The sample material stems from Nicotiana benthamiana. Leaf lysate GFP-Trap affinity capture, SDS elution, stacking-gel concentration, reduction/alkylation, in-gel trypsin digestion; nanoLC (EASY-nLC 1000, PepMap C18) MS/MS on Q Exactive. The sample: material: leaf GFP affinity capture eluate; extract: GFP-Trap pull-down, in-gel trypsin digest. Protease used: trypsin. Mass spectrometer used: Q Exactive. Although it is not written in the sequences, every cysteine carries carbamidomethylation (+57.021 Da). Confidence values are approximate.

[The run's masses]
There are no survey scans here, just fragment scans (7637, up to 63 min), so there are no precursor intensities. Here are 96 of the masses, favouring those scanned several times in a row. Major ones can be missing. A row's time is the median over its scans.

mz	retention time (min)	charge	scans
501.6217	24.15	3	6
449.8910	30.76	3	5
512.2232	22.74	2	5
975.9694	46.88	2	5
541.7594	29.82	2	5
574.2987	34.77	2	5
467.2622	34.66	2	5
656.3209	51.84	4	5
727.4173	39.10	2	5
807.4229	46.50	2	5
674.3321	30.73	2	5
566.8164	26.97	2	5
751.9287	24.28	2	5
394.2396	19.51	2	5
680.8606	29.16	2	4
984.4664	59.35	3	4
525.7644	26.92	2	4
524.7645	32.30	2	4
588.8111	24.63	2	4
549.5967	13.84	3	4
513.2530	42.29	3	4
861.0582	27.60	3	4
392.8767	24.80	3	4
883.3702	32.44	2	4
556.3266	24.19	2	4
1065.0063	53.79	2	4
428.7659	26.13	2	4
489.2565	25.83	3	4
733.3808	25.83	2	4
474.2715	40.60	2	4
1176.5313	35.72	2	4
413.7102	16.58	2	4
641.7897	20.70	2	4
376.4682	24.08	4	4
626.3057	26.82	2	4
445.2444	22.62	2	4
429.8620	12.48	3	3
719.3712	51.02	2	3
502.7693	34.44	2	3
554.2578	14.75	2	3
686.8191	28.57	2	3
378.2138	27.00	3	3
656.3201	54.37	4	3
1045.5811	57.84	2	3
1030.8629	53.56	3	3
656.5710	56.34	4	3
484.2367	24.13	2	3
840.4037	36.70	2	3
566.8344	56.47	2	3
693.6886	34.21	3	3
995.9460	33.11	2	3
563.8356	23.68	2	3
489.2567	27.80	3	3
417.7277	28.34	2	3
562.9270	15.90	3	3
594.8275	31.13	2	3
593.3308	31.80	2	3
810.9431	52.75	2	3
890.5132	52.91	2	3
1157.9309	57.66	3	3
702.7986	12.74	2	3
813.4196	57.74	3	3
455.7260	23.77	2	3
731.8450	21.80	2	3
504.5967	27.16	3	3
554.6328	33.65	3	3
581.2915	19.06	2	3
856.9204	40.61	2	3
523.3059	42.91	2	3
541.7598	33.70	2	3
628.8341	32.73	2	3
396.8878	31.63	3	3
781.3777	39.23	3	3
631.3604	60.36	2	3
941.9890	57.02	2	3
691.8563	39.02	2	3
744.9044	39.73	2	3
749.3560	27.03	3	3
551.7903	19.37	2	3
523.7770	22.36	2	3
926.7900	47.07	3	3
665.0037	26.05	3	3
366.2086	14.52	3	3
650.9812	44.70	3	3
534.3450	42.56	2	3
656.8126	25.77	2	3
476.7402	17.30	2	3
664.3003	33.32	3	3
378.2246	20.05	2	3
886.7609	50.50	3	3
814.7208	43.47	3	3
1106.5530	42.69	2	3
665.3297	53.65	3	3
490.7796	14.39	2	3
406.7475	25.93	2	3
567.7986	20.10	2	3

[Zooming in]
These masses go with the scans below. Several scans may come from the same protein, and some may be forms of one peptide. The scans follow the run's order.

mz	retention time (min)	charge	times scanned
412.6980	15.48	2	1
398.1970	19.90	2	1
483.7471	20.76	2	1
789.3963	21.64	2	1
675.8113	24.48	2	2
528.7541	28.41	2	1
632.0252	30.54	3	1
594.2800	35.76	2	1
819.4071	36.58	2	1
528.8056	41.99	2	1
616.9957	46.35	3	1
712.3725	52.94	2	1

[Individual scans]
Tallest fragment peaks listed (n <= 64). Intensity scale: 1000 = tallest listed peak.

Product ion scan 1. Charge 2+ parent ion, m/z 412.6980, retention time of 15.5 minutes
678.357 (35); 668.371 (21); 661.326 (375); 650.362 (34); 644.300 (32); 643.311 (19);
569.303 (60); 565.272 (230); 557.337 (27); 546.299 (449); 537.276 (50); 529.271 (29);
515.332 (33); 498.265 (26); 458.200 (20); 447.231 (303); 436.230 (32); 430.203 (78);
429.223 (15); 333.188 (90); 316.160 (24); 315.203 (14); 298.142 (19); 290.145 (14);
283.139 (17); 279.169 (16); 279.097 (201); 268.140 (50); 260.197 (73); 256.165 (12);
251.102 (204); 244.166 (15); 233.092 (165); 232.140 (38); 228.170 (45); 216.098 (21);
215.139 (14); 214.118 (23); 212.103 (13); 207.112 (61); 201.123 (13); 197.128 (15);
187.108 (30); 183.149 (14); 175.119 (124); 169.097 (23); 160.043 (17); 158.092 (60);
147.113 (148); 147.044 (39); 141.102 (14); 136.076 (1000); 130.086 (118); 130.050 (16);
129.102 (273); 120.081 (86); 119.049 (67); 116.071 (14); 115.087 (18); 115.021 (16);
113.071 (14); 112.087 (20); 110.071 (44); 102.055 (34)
Proposed sequence: YDVNTGR 0.99
Source protein: Uncharacterized protein LOC104230935 (LOC104230935, A0A1U7WU73, Nicotiana sylvestris)
What each peak is:
| m/z | ion |
|---|---|
| 136.076 | imm Y |
| 546.299 | y5 |
| 661.326 | y6 |
| 447.231 | y4 |
| 251.102 | a2 |
| 279.097 | b2 |
| 175.119 | y1 |
| 333.188 | y3 |
| 430.203 | y4-NH3 |
| 158.092 | y1-NH3 |
| 232.140 | y2 |
| 644.300 | y6-NH3 |
| 529.271 | y5-NH3 |
| 316.160 | y3-NH3 |
| 214.118 | int. VN |
| 216.098 | int. NT |
| 112.087 | imm R-NH3 |
| 643.311 | y6-H2O |
| 429.223 | y4-H2O |

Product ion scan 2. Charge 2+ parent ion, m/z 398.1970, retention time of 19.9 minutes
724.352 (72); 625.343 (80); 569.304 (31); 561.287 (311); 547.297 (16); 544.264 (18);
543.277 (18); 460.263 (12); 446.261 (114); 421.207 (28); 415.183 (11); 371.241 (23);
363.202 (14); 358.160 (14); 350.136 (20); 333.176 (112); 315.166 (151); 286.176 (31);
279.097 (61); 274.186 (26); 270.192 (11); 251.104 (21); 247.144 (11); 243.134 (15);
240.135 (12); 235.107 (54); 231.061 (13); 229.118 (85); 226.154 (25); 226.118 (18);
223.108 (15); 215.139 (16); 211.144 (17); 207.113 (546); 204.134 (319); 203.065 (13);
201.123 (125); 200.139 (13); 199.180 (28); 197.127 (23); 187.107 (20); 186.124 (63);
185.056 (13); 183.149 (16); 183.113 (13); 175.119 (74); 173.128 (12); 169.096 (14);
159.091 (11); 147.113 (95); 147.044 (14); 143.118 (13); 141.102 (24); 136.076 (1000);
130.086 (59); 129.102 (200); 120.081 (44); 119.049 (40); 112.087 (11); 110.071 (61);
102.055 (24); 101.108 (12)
Proposed sequence: AYDLEGK 0.99
Source protein: Formate dehydrogenase, mitochondrial (LOC104237658, A0A1U7XGZ3, Nicotiana sylvestris)
What each peak is:
| m/z | ion |
|---|---|
| 136.076 | imm Y |
| 207.113 | a2 |
| 204.134 | y2 |
| 561.287 | y5 |
| 129.102 | y1-H2O |
| 315.166 | y3-H2O |
| 201.123 | int. DL-CO |
| 446.261 | y4 |
| 333.176 | y3 |
| 147.113 | y1 |
| 229.118 | int. DL |
| 724.352 | y6 |
| 186.124 | y2-H2O |
| 279.097 | int. YD |
| 130.086 | y1-NH3 |
| 235.107 | b2 |
| 102.055 | imm E |
| 251.104 | int. YD-CO |
| 350.136 | b3 |
| 187.107 | y2-NH3 |
| 544.264 | y5-NH3 |
| 543.277 | y5-H2O |
| 215.139 | int. LE-CO |
| 243.134 | int. LE |
| 358.160 | int. DLE |
| 101.108 | imm K |
| 415.183 | int. DLEG |

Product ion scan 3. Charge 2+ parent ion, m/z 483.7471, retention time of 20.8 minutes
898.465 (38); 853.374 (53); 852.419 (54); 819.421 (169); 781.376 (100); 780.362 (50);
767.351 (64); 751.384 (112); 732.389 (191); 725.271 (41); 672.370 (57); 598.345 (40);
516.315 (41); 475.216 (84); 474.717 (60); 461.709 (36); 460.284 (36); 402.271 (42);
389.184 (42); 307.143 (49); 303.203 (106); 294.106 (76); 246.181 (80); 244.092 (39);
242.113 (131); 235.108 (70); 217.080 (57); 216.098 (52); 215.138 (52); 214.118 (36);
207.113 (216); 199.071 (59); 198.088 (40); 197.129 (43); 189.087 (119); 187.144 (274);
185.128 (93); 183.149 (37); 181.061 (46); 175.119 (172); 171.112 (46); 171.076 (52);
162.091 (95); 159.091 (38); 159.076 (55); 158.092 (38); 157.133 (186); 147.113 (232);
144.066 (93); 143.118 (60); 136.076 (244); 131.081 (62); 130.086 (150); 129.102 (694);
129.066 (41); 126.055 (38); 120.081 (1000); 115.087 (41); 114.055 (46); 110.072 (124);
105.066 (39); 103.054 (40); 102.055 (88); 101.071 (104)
Proposed sequence: FSSENVGVK 0.99
Source protein: Cysteine proteinase 3 (LOC104224819, A0A1U7W460, Nicotiana sylvestris)
What each peak is:
| m/z | ion |
|---|---|
| 120.081 | imm F |
| 129.102 | y1-H2O |
| 147.113 | y1 |
| 207.113 | a2 |
| 732.389 | y7 |
| 819.421 | y8 |
| 130.086 | y1-NH3 |
| 303.203 | y3 |
| 102.055 | imm E |
| 246.181 | y2 |
| 235.108 | b2 |
| 402.271 | y4 |
| 516.315 | y5 |

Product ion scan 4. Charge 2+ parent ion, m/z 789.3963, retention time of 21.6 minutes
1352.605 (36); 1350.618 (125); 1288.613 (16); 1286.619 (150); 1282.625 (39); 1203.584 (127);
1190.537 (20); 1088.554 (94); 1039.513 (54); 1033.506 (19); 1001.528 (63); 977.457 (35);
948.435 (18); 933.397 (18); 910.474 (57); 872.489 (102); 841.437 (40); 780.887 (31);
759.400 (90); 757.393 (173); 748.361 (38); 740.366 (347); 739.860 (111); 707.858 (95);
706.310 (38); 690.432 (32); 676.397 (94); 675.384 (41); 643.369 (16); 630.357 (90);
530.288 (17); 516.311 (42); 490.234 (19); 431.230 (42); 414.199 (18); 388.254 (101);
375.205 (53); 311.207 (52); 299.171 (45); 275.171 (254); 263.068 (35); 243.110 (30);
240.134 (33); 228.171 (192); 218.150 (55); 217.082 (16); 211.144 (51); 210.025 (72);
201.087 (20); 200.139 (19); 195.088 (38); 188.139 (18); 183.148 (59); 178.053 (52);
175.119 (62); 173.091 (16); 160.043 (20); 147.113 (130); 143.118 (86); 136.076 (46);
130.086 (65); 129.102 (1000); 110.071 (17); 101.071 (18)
Proposed sequence: VKM(ox)DSELENQIGAK 0.99
Source protein: Formate dehydrogenase, mitochondrial (LOC104237658, A0A1U7XGZ3, Nicotiana sylvestris)
What each peak is:
| m/z | ion |
|---|---|
| 129.102 | y1-H2O |
| 275.171 | y3 |
| 228.171 | b2 |
| 757.393 | precursor-CH4SO^2 |
| 1286.619 | y12-CH4SO |
| 147.113 | y1 |
| 1203.584 | y11 |
| 1350.618 | y12 |
| 739.860 | y13^2 |
| 872.489 | y8 |
| 388.254 | y4 |
| 707.858 | y13-CH4SO^2 |
| 1088.554 | y10 |
| 759.400 | y7 |
| 630.357 | y6 |
| 130.086 | y1-NH3 |
| 1001.528 | y9 |
| 218.150 | y2 |
| 375.205 | b3 |
| 311.207 | b3-CH4SO |
| 211.144 | b2-NH3 |
| 299.171 | int. QIG |
| 516.311 | y5 |
| 706.310 | b6 |
| 780.887 | precursor-NH3^2 |
| 1190.537 | b10 |
| 200.139 | y2-H2O |
| 490.234 | b4 |
| 101.071 | imm Q |
| 948.435 | b8 |

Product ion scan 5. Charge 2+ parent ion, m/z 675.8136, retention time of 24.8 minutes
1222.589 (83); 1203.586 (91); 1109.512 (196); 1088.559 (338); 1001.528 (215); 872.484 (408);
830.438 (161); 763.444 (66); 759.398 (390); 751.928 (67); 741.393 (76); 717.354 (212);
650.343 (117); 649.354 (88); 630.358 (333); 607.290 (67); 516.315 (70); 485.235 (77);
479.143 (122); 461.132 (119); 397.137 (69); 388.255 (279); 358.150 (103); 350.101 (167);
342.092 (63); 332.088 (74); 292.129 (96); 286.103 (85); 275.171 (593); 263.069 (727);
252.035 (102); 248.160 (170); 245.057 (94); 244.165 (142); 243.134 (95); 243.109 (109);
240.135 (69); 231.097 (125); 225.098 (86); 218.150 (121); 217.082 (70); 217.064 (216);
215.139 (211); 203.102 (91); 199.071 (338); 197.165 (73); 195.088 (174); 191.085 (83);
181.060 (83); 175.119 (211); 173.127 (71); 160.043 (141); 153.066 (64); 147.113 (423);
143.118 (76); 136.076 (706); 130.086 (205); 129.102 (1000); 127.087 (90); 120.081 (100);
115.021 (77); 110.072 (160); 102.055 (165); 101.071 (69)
Compared with scan 4, the neutral mass is about 227.17 Da lighter. Shared peaks include that scan's y4, y5, y6, y7, y8, y9, y10 and y11. Shifted by that mass: scan 4's b4 to 263.069 (b2 here), b6 to 479.143 (b4 here).
Proposed sequence: M(ox)DSELENQIGAK 0.99
Source protein: Formate dehydrogenase, mitochondrial (LOC104237658, A0A1U7XGZ3, Nicotiana sylvestris)
What each peak is:
| m/z | ion |
|---|---|
| 129.102 | y1-H2O |
| 263.069 | b2 |
| 275.171 | y3 |
| 147.113 | y1 |
| 872.484 | y8 |
| 759.398 | y7 |
| 199.071 | b2-CH4SO |
| 1088.559 | y10 |
| 630.358 | y6 |
| 388.255 | y4 |
| 1001.528 | y9 |
| 215.139 | int. EL-CO |
| 130.086 | y1-NH3 |
| 350.101 | b3 |
| 102.055 | imm E |
| 479.143 | b4 |
| 218.150 | y2 |
| 461.132 | b4-H2O |
| 243.109 | int. NQ |
| 243.134 | int. EL |
| 245.057 | b2-H2O |
| 1203.586 | y11 |
| 286.103 | b3-CH4SO |
| 485.235 | int. LENQ |
| 741.393 | y7-H2O |
| 332.088 | b3-H2O |
| 516.315 | y5 |
| 217.082 | int. SE |
| 101.071 | imm Q |

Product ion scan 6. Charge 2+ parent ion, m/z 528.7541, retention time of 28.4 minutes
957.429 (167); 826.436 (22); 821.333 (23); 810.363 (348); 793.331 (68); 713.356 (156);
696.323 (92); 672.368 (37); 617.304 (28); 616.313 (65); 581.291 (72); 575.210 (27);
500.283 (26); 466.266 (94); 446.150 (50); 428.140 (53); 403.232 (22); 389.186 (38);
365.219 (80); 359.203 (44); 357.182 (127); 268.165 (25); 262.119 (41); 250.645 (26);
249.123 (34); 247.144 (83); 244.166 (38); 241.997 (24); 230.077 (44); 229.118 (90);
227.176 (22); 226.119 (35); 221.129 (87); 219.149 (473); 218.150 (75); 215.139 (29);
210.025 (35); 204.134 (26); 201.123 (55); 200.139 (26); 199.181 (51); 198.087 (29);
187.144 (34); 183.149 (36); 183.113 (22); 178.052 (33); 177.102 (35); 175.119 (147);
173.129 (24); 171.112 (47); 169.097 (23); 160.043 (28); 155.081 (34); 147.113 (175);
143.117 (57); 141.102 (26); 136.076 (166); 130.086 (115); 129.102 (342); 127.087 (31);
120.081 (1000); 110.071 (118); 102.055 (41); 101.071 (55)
Proposed sequence: VFNDDTFAK 0.99
Source protein: D-3-phosphoglycerate dehydrogenase (LOC104227399, A0A1U7WD84, Nicotiana sylvestris)
What each peak is:
| m/z | ion |
|---|---|
| 120.081 | imm F |
| 219.149 | a2 |
| 810.363 | y7 |
| 129.102 | y1-H2O |
| 147.113 | y1 |
| 957.429 | y8 |
| 130.086 | y1-NH3 |
| 466.266 | y4 |
| 696.323 | y6 |
| 221.129 | int. TF-CO |
| 247.144 | b2 |
| 365.219 | y3 |
| 218.150 | y2 |
| 581.291 | y5 |
| 793.331 | y7-NH3 |
| 201.123 | y2-NH3 |
| 446.150 | int. NDDT |
| 230.077 | int. ND |
| 262.119 | int. FN |
| 249.123 | int. TF |
| 200.139 | y2-H2O |

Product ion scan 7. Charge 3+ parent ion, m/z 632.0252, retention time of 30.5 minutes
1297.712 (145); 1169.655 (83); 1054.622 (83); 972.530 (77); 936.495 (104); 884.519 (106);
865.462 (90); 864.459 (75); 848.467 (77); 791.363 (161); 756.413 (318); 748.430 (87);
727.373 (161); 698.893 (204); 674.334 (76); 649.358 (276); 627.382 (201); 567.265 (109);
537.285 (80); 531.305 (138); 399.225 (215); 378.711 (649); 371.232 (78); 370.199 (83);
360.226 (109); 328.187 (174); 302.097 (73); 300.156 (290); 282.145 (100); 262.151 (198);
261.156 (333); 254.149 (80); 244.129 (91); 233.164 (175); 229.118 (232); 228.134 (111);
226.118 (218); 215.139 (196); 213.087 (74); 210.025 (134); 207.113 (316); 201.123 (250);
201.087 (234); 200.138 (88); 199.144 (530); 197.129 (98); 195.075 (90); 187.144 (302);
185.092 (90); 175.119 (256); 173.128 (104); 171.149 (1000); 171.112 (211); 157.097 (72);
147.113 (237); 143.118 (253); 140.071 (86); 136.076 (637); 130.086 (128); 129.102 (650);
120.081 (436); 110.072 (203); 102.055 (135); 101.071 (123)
Proposed sequence: VVEAVVGADGIEKPAVVNK 0.99
Source protein: Dihydrolipoamide acetyltransferase component of pyruvate dehydrogenase complex (LOC104235087, A0A1U7X4P1, Nicotiana sylvestris)
What each peak is:
| m/z | ion |
|---|---|
| 171.149 | a2 |
| 129.102 | y1-H2O |
| 199.144 | b2 |
| 261.156 | y2 |
| 300.156 | int. VEA |
| 649.358 | y13^2 |
| 147.113 | y1 |
| 399.225 | b4 |
| 698.893 | y14^2 |
| 627.382 | y6 |
| 328.187 | b3 |
| 1297.712 | y13 |
| 102.055 | imm E |
| 130.086 | y1-NH3 |
| 228.134 | int. VGA |
| 360.226 | y3 |
| 884.519 | y8 |
| 282.145 | int. VEA-H2O |
| 244.129 | y2-NH3 |
| 748.430 | y15^2 |
| 1054.622 | y10 |
| 1169.655 | y11 |
| 371.232 | a4 |
| 848.467 | y17^2 |

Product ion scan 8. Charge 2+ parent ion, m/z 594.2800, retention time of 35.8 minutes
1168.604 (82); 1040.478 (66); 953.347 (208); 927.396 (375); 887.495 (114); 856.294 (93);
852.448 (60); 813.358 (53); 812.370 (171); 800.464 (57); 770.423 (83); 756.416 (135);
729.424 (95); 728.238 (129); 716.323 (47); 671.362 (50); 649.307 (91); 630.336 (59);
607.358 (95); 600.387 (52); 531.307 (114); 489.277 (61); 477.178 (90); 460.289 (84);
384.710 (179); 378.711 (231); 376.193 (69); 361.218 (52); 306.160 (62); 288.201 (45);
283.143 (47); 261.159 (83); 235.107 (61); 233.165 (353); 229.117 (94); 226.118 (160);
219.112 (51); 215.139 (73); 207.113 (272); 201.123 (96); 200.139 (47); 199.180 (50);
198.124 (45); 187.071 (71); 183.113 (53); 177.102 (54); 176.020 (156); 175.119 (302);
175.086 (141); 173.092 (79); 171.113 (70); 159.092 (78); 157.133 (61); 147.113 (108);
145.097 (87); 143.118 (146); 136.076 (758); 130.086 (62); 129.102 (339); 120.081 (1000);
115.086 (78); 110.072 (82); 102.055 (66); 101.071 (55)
Proposed sequence: FLDYCNSLR 0.99
Source protein: Uncharacterized protein LOC104246599 (LOC104246599, A0A1U7YC81, Nicotiana sylvestris)
What each peak is:
| m/z | ion |
|---|---|
| 120.081 | imm F |
| 136.076 | imm Y |
| 927.396 | y7 |
| 233.165 | a2 |
| 175.119 | y1 |
| 812.370 | y6 |
| 201.123 | int. SL |
| 229.117 | int. LD |
| 649.307 | y5 |
| 261.159 | b2 |
| 1040.478 | y8 |
| 489.277 | y4 |
| 183.113 | int. SL-H2O |
| 288.201 | y2 |
Further peaks fit a co-eluting peptide: TAIQAKPDSVYFVVSR/3 at m/z 594.32, with b2 173.092, y3 361.218, y4 460.289, y5 607.358, y6 770.423, y10 1168.604

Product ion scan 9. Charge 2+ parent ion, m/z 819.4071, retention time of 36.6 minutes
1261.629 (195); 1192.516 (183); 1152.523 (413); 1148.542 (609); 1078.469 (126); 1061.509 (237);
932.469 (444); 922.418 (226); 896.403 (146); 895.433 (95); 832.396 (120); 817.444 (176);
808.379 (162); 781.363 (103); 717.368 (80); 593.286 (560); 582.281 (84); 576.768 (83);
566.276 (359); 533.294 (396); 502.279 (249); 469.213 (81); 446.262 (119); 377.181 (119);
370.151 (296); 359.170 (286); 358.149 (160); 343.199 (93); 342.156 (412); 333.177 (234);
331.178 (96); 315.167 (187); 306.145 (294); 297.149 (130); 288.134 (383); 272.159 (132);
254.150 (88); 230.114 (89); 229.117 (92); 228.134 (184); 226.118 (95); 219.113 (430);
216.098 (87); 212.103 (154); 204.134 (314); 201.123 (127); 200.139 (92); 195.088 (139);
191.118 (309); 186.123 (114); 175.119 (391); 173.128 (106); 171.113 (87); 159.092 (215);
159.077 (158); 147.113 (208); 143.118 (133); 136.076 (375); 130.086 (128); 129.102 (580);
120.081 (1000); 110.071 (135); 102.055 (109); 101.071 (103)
Proposed sequence: FASALSEN(deam)GNISIEGK 0.98
Source protein: D-3-phosphoglycerate dehydrogenase (LOC104227399, A0A1U7WD84, Nicotiana sylvestris)
What each peak is:
| m/z | ion |
|---|---|
| 120.081 | imm F |
| 1148.542 | y11 |
| 129.102 | y1-H2O |
| 932.469 | y9 |
| 219.113 | b2 |
| 533.294 | y5 |
| 288.134 | b3-H2O |
| 204.134 | y2 |
| 191.118 | a2 |
| 306.145 | b3 |
| 359.170 | b4-H2O |
| 1061.509 | y10 |
| 333.177 | y3 |
| 147.113 | y1 |
| 1261.629 | y12 |
| 315.167 | y3-H2O |
| 228.134 | int. NI |
| 817.444 | y8 |
| 159.077 | int. AS |
| 212.103 | int. ASA-H2O |
| 272.159 | int. SAL |
| 130.086 | y1-NH3 |
| 201.123 | int. LS |
| 377.181 | b4 |
| 446.262 | y4 |
| 186.123 | y2-H2O |
| 102.055 | imm E |
| 173.128 | int. LS-CO |
| 343.199 | int. ASAL |
| 200.139 | int. NI-CO |
| 230.114 | int. ASA |
| 254.150 | int. SAL-H2O |

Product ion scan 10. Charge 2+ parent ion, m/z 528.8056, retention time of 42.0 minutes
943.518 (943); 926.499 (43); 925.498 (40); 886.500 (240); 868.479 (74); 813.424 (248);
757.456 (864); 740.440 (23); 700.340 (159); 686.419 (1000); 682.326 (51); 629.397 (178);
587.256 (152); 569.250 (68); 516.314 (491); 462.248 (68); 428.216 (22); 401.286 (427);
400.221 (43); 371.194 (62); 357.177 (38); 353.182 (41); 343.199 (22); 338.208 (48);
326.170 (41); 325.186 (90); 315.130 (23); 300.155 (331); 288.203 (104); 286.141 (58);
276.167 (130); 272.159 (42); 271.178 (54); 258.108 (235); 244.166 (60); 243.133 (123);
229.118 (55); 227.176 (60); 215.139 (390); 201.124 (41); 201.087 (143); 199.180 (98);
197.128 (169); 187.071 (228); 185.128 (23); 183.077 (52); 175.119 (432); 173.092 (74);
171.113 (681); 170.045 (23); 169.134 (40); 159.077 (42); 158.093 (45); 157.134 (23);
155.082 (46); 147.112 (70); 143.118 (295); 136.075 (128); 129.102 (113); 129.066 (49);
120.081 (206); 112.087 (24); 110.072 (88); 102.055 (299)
Proposed sequence: LGEAGLDLLR 0.99
Source protein: D-3-phosphoglycerate dehydrogenase (LOC104227399, A0A1U7WD84, Nicotiana sylvestris)
What each peak is:
| m/z | ion |
|---|---|
| 686.419 | y6 |
| 943.518 | y9 |
| 757.456 | y7 |
| 171.113 | b2 |
| 516.314 | y4 |
| 175.119 | y1 |
| 401.286 | y3 |
| 300.155 | b3 |
| 102.055 | imm E |
| 143.118 | a2 |
| 886.500 | y8 |
| 258.108 | int. GEA |
| 187.071 | int. GE |
| 629.397 | y5 |
| 201.087 | int. EA |
| 288.203 | y2 |
| 199.180 | int. LL-CO |
| 173.092 | int. EA-CO |
| 371.194 | b4 |
| 227.176 | int. LL |
| 286.141 | int. GLD |
| 229.118 | int. LD |
| 271.178 | y2-NH3 |
| 183.077 | int. EA-H2O |
| 129.066 | int. AG |
| 158.093 | y1-NH3 |
| 400.221 | a5 |
| 926.499 | y9-NH3 |
| 272.159 | a3 |
| 159.077 | int. GE-CO |
| 353.182 | b4-H2O |
| 201.124 | int. LD-CO |
| 357.177 | int. AGLD |
| 112.087 | imm R-NH3 |
| 315.130 | int. GEAG |
| 343.199 | a4 |
| 428.216 | b5 |

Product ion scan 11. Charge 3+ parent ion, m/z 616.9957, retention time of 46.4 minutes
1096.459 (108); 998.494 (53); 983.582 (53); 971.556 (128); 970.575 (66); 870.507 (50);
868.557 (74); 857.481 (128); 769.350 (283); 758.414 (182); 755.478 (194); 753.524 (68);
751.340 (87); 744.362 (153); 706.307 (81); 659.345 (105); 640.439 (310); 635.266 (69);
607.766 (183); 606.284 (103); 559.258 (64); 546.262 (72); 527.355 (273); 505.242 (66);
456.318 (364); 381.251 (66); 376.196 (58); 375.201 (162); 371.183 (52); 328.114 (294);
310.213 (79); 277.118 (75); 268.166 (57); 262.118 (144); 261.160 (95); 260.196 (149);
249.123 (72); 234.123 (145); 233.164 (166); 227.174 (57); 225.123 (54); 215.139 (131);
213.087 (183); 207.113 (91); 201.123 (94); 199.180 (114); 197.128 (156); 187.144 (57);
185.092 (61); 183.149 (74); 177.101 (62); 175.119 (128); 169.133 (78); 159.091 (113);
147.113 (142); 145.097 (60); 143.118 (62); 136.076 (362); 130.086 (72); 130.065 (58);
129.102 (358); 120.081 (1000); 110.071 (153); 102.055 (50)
Proposed sequence: GGFKDTYPDDLLAPVLK 0.99
Source protein: acetyl-CoA C-acyltransferase (LOC104232816, A0A1U7X0N9, Nicotiana sylvestris)
What each peak is:
| m/z | ion |
|---|---|
| 120.081 | imm F |
| 456.318 | y4 |
| 136.076 | imm Y |
| 129.102 | y1-H2O |
| 640.439 | y6 |
| 328.114 | int. PDD |
| 769.350 | b7 |
| 527.355 | y5 |
| 213.087 | int. PD |
| 197.128 | int. PV |
| 260.196 | y2 |
| 234.123 | a3 |
| 262.118 | b3 |
| 147.113 | y1 |
| 199.180 | int. LL-CO |
| 1096.459 | b10 |
| 606.284 | b6 |
| 751.340 | b7-H2O |
| 310.213 | int. PVL |
| 169.133 | int. PV-CO |
| 868.557 | y8 |
| 130.086 | y1-NH3 |
| 753.524 | y7 |
| 505.242 | b5 |
| 381.251 | int. LAPV |
| 185.092 | int. PD-CO |
| 227.174 | int. LL |
| 268.166 | int. APV |
| 983.582 | y9 |

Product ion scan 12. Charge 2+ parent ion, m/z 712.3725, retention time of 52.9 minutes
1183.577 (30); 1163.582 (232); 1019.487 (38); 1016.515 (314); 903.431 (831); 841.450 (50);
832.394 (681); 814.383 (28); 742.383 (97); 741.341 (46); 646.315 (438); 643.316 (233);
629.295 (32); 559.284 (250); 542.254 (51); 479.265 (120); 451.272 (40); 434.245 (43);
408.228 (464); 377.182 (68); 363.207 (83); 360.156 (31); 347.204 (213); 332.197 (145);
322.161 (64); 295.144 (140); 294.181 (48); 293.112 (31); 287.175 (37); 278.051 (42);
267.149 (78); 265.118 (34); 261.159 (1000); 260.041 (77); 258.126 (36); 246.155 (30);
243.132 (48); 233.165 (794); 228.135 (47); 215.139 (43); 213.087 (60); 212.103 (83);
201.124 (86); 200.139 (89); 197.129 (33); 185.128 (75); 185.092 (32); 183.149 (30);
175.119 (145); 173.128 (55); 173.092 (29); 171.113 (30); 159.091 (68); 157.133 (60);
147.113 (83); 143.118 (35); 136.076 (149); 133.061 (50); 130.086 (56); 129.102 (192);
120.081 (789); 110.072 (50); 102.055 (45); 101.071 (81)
Proposed sequence: IFFIAWSPDTAR 0.99
Source protein: Actin-depolymerizing factor 2 (LOC104244625, A0A1U7Y2M7, Nicotiana sylvestris)
What each peak is:
| m/z | ion |
|---|---|
| 261.159 | b2 |
| 903.431 | y8 |
| 233.165 | a2 |
| 120.081 | imm F |
| 832.394 | y7 |
| 408.228 | b3 |
| 646.315 | y6 |
| 1016.515 | y9 |
| 559.284 | y5 |
| 1163.582 | y10 |
| 347.204 | y3 |
| 175.119 | y1 |
| 332.197 | int. FIA |
| 295.144 | int. FF |
| 479.265 | int. FFIA |
| 267.149 | int. FF-CO |
| 185.128 | int. IA |
| 159.091 | imm W |
| 213.087 | int. PD |
| 157.133 | int. IA-CO |
| 542.254 | y5-NH3 |
| 258.126 | int. AW |
| 629.295 | y6-NH3 |
| 185.092 | int. SP |
| 246.155 | y2 |
| 173.092 | int. TA |
| 814.383 | y7-H2O |

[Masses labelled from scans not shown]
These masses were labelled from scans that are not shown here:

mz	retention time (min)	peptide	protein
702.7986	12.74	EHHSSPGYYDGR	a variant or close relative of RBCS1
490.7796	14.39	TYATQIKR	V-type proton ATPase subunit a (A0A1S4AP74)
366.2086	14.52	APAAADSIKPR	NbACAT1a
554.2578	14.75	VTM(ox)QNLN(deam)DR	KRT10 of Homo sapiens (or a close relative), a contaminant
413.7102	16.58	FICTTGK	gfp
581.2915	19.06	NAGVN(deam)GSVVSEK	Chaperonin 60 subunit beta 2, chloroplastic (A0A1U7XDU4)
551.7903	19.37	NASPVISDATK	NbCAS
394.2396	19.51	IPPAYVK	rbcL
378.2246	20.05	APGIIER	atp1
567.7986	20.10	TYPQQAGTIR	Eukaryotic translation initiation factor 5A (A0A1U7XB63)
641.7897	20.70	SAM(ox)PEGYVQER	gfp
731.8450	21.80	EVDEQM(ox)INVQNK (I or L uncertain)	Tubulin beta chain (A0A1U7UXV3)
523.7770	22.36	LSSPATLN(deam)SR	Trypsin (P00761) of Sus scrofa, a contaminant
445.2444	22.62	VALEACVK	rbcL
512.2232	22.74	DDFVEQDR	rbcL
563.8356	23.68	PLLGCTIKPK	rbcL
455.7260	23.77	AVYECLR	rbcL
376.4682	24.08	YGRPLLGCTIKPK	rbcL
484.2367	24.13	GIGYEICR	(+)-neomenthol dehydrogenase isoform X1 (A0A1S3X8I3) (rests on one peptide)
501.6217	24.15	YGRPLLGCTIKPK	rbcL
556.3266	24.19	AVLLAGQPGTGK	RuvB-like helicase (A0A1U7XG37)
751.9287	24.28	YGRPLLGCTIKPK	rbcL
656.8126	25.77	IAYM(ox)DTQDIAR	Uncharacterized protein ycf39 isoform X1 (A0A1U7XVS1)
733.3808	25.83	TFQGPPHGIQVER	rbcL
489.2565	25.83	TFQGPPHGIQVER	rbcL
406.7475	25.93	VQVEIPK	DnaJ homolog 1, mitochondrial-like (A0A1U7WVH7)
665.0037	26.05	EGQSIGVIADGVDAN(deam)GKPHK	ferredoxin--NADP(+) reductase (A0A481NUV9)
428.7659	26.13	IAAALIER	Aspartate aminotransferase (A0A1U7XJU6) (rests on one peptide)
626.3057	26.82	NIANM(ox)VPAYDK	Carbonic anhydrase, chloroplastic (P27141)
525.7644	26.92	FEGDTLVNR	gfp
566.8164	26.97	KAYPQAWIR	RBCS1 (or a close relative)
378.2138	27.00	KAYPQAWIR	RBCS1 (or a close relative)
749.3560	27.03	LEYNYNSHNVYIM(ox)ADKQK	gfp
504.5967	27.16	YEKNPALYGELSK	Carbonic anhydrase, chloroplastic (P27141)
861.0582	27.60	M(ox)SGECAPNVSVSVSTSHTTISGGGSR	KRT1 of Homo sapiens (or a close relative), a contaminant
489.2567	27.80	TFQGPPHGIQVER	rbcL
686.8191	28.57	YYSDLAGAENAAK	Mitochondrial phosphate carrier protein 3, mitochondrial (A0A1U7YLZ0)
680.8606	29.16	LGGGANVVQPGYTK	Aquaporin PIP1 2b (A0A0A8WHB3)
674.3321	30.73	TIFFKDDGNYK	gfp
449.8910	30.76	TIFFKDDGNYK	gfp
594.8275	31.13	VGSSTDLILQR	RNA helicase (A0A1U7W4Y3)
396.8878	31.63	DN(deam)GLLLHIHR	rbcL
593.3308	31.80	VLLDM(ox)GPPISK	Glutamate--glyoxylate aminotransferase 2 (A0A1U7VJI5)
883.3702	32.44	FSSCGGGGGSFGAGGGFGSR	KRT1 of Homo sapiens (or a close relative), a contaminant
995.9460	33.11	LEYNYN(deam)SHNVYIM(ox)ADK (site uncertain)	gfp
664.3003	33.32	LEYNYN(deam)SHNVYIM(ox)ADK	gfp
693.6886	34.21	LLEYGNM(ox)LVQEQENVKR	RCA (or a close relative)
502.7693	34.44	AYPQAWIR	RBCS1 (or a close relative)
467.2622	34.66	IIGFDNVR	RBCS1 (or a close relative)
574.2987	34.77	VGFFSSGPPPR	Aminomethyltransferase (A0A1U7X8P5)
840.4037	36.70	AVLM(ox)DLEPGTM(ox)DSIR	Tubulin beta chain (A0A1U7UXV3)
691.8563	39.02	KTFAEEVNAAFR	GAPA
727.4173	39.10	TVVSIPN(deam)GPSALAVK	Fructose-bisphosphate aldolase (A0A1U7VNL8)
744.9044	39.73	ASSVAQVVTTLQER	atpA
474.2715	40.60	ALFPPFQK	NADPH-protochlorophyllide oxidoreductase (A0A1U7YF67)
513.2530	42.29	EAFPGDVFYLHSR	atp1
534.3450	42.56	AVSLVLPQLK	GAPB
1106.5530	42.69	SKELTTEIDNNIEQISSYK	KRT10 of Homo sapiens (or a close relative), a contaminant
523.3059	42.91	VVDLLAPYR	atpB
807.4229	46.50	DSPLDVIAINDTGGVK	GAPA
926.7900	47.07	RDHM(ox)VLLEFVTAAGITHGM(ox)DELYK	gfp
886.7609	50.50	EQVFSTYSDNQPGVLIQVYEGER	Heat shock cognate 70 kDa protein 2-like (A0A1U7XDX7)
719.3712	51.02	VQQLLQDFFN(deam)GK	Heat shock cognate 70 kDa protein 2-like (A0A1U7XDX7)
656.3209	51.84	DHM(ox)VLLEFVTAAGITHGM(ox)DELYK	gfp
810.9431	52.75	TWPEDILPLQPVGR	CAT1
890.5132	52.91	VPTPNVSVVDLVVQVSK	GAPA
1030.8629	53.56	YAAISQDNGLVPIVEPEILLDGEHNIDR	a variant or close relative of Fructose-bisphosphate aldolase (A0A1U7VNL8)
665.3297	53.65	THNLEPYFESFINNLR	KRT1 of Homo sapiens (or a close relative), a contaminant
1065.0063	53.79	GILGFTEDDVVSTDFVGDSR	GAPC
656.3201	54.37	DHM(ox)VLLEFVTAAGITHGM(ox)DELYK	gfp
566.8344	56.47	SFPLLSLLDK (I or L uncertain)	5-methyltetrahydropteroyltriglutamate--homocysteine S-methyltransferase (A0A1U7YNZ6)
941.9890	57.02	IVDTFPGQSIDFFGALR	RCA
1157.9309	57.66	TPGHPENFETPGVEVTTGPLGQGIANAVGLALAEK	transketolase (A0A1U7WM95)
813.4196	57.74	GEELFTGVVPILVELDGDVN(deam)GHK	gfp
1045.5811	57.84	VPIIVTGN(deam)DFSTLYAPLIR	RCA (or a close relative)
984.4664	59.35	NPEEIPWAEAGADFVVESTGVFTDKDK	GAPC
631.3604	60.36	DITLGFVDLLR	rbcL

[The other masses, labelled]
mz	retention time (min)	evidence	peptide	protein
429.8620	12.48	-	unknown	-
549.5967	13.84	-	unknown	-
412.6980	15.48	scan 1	YDVNTGR	Uncharacterized protein LOC104230935 (A0A1U7WU73)
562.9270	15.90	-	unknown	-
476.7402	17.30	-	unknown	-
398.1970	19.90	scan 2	AYDLEGK	Formate dehydrogenase, mitochondrial (A0A1U7XGZ3)
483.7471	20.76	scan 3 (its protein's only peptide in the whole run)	FSSENVGVK	Cysteine proteinase 3 (A0A1U7W460) (rests on one peptide)
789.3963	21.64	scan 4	VKM(ox)DSELENQIGAK	Formate dehydrogenase, mitochondrial (A0A1U7XGZ3)
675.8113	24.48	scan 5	M(ox)DSELENQIGAK	Formate dehydrogenase, mitochondrial (A0A1U7XGZ3)
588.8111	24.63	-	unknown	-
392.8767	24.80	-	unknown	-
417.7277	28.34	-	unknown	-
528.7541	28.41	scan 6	VFNDDTFAK	D-3-phosphoglycerate dehydrogenase (A0A1U7WD84)
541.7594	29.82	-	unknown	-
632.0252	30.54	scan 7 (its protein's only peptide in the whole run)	VVEAVVGADGIEKPAVVNK	Dihydrolipoamide acetyltransferase component of pyruvate dehydrogenase complex (A0A1U7X4P1) (rests on one peptide)
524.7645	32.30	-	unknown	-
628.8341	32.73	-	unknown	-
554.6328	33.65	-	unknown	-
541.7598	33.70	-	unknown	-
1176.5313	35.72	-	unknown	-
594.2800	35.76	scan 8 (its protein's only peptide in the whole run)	FLDYCNSLR	Uncharacterized protein LOC104246599 (A0A1U7YC81) (rests on one peptide)
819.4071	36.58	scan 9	FASALSEN(deam)GNISIEGK	D-3-phosphoglycerate dehydrogenase (A0A1U7WD84)
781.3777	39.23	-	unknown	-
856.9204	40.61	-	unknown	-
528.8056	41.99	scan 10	LGEAGLDLLR	D-3-phosphoglycerate dehydrogenase (A0A1U7WD84)
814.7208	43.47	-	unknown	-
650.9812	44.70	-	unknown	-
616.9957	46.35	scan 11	GGFKDTYPDDLLAPVLK	acetyl-CoA C-acyltransferase (A0A1U7X0N9)
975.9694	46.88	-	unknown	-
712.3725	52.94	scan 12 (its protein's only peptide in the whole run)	IFFIAWSPDTAR	Actin-depolymerizing factor 2 (A0A1U7Y2M7) (rests on one peptide)
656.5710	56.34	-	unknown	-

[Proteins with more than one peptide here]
- Scans 2, 4 and 5: 3 peptides of Formate dehydrogenase, mitochondrial (LOC104237658, A0A1U7XGZ3, Nicotiana sylvestris). These scans cover residues 193-199 and 230-243 of its 385 residues.
- Scans 6, 9 and 10: 3 peptides of D-3-phosphoglycerate dehydrogenase (LOC104227399, A0A1U7WD84, Nicotiana sylvestris). These scans cover residues 102-111, 303-311 and 524-539 of its 635 residues.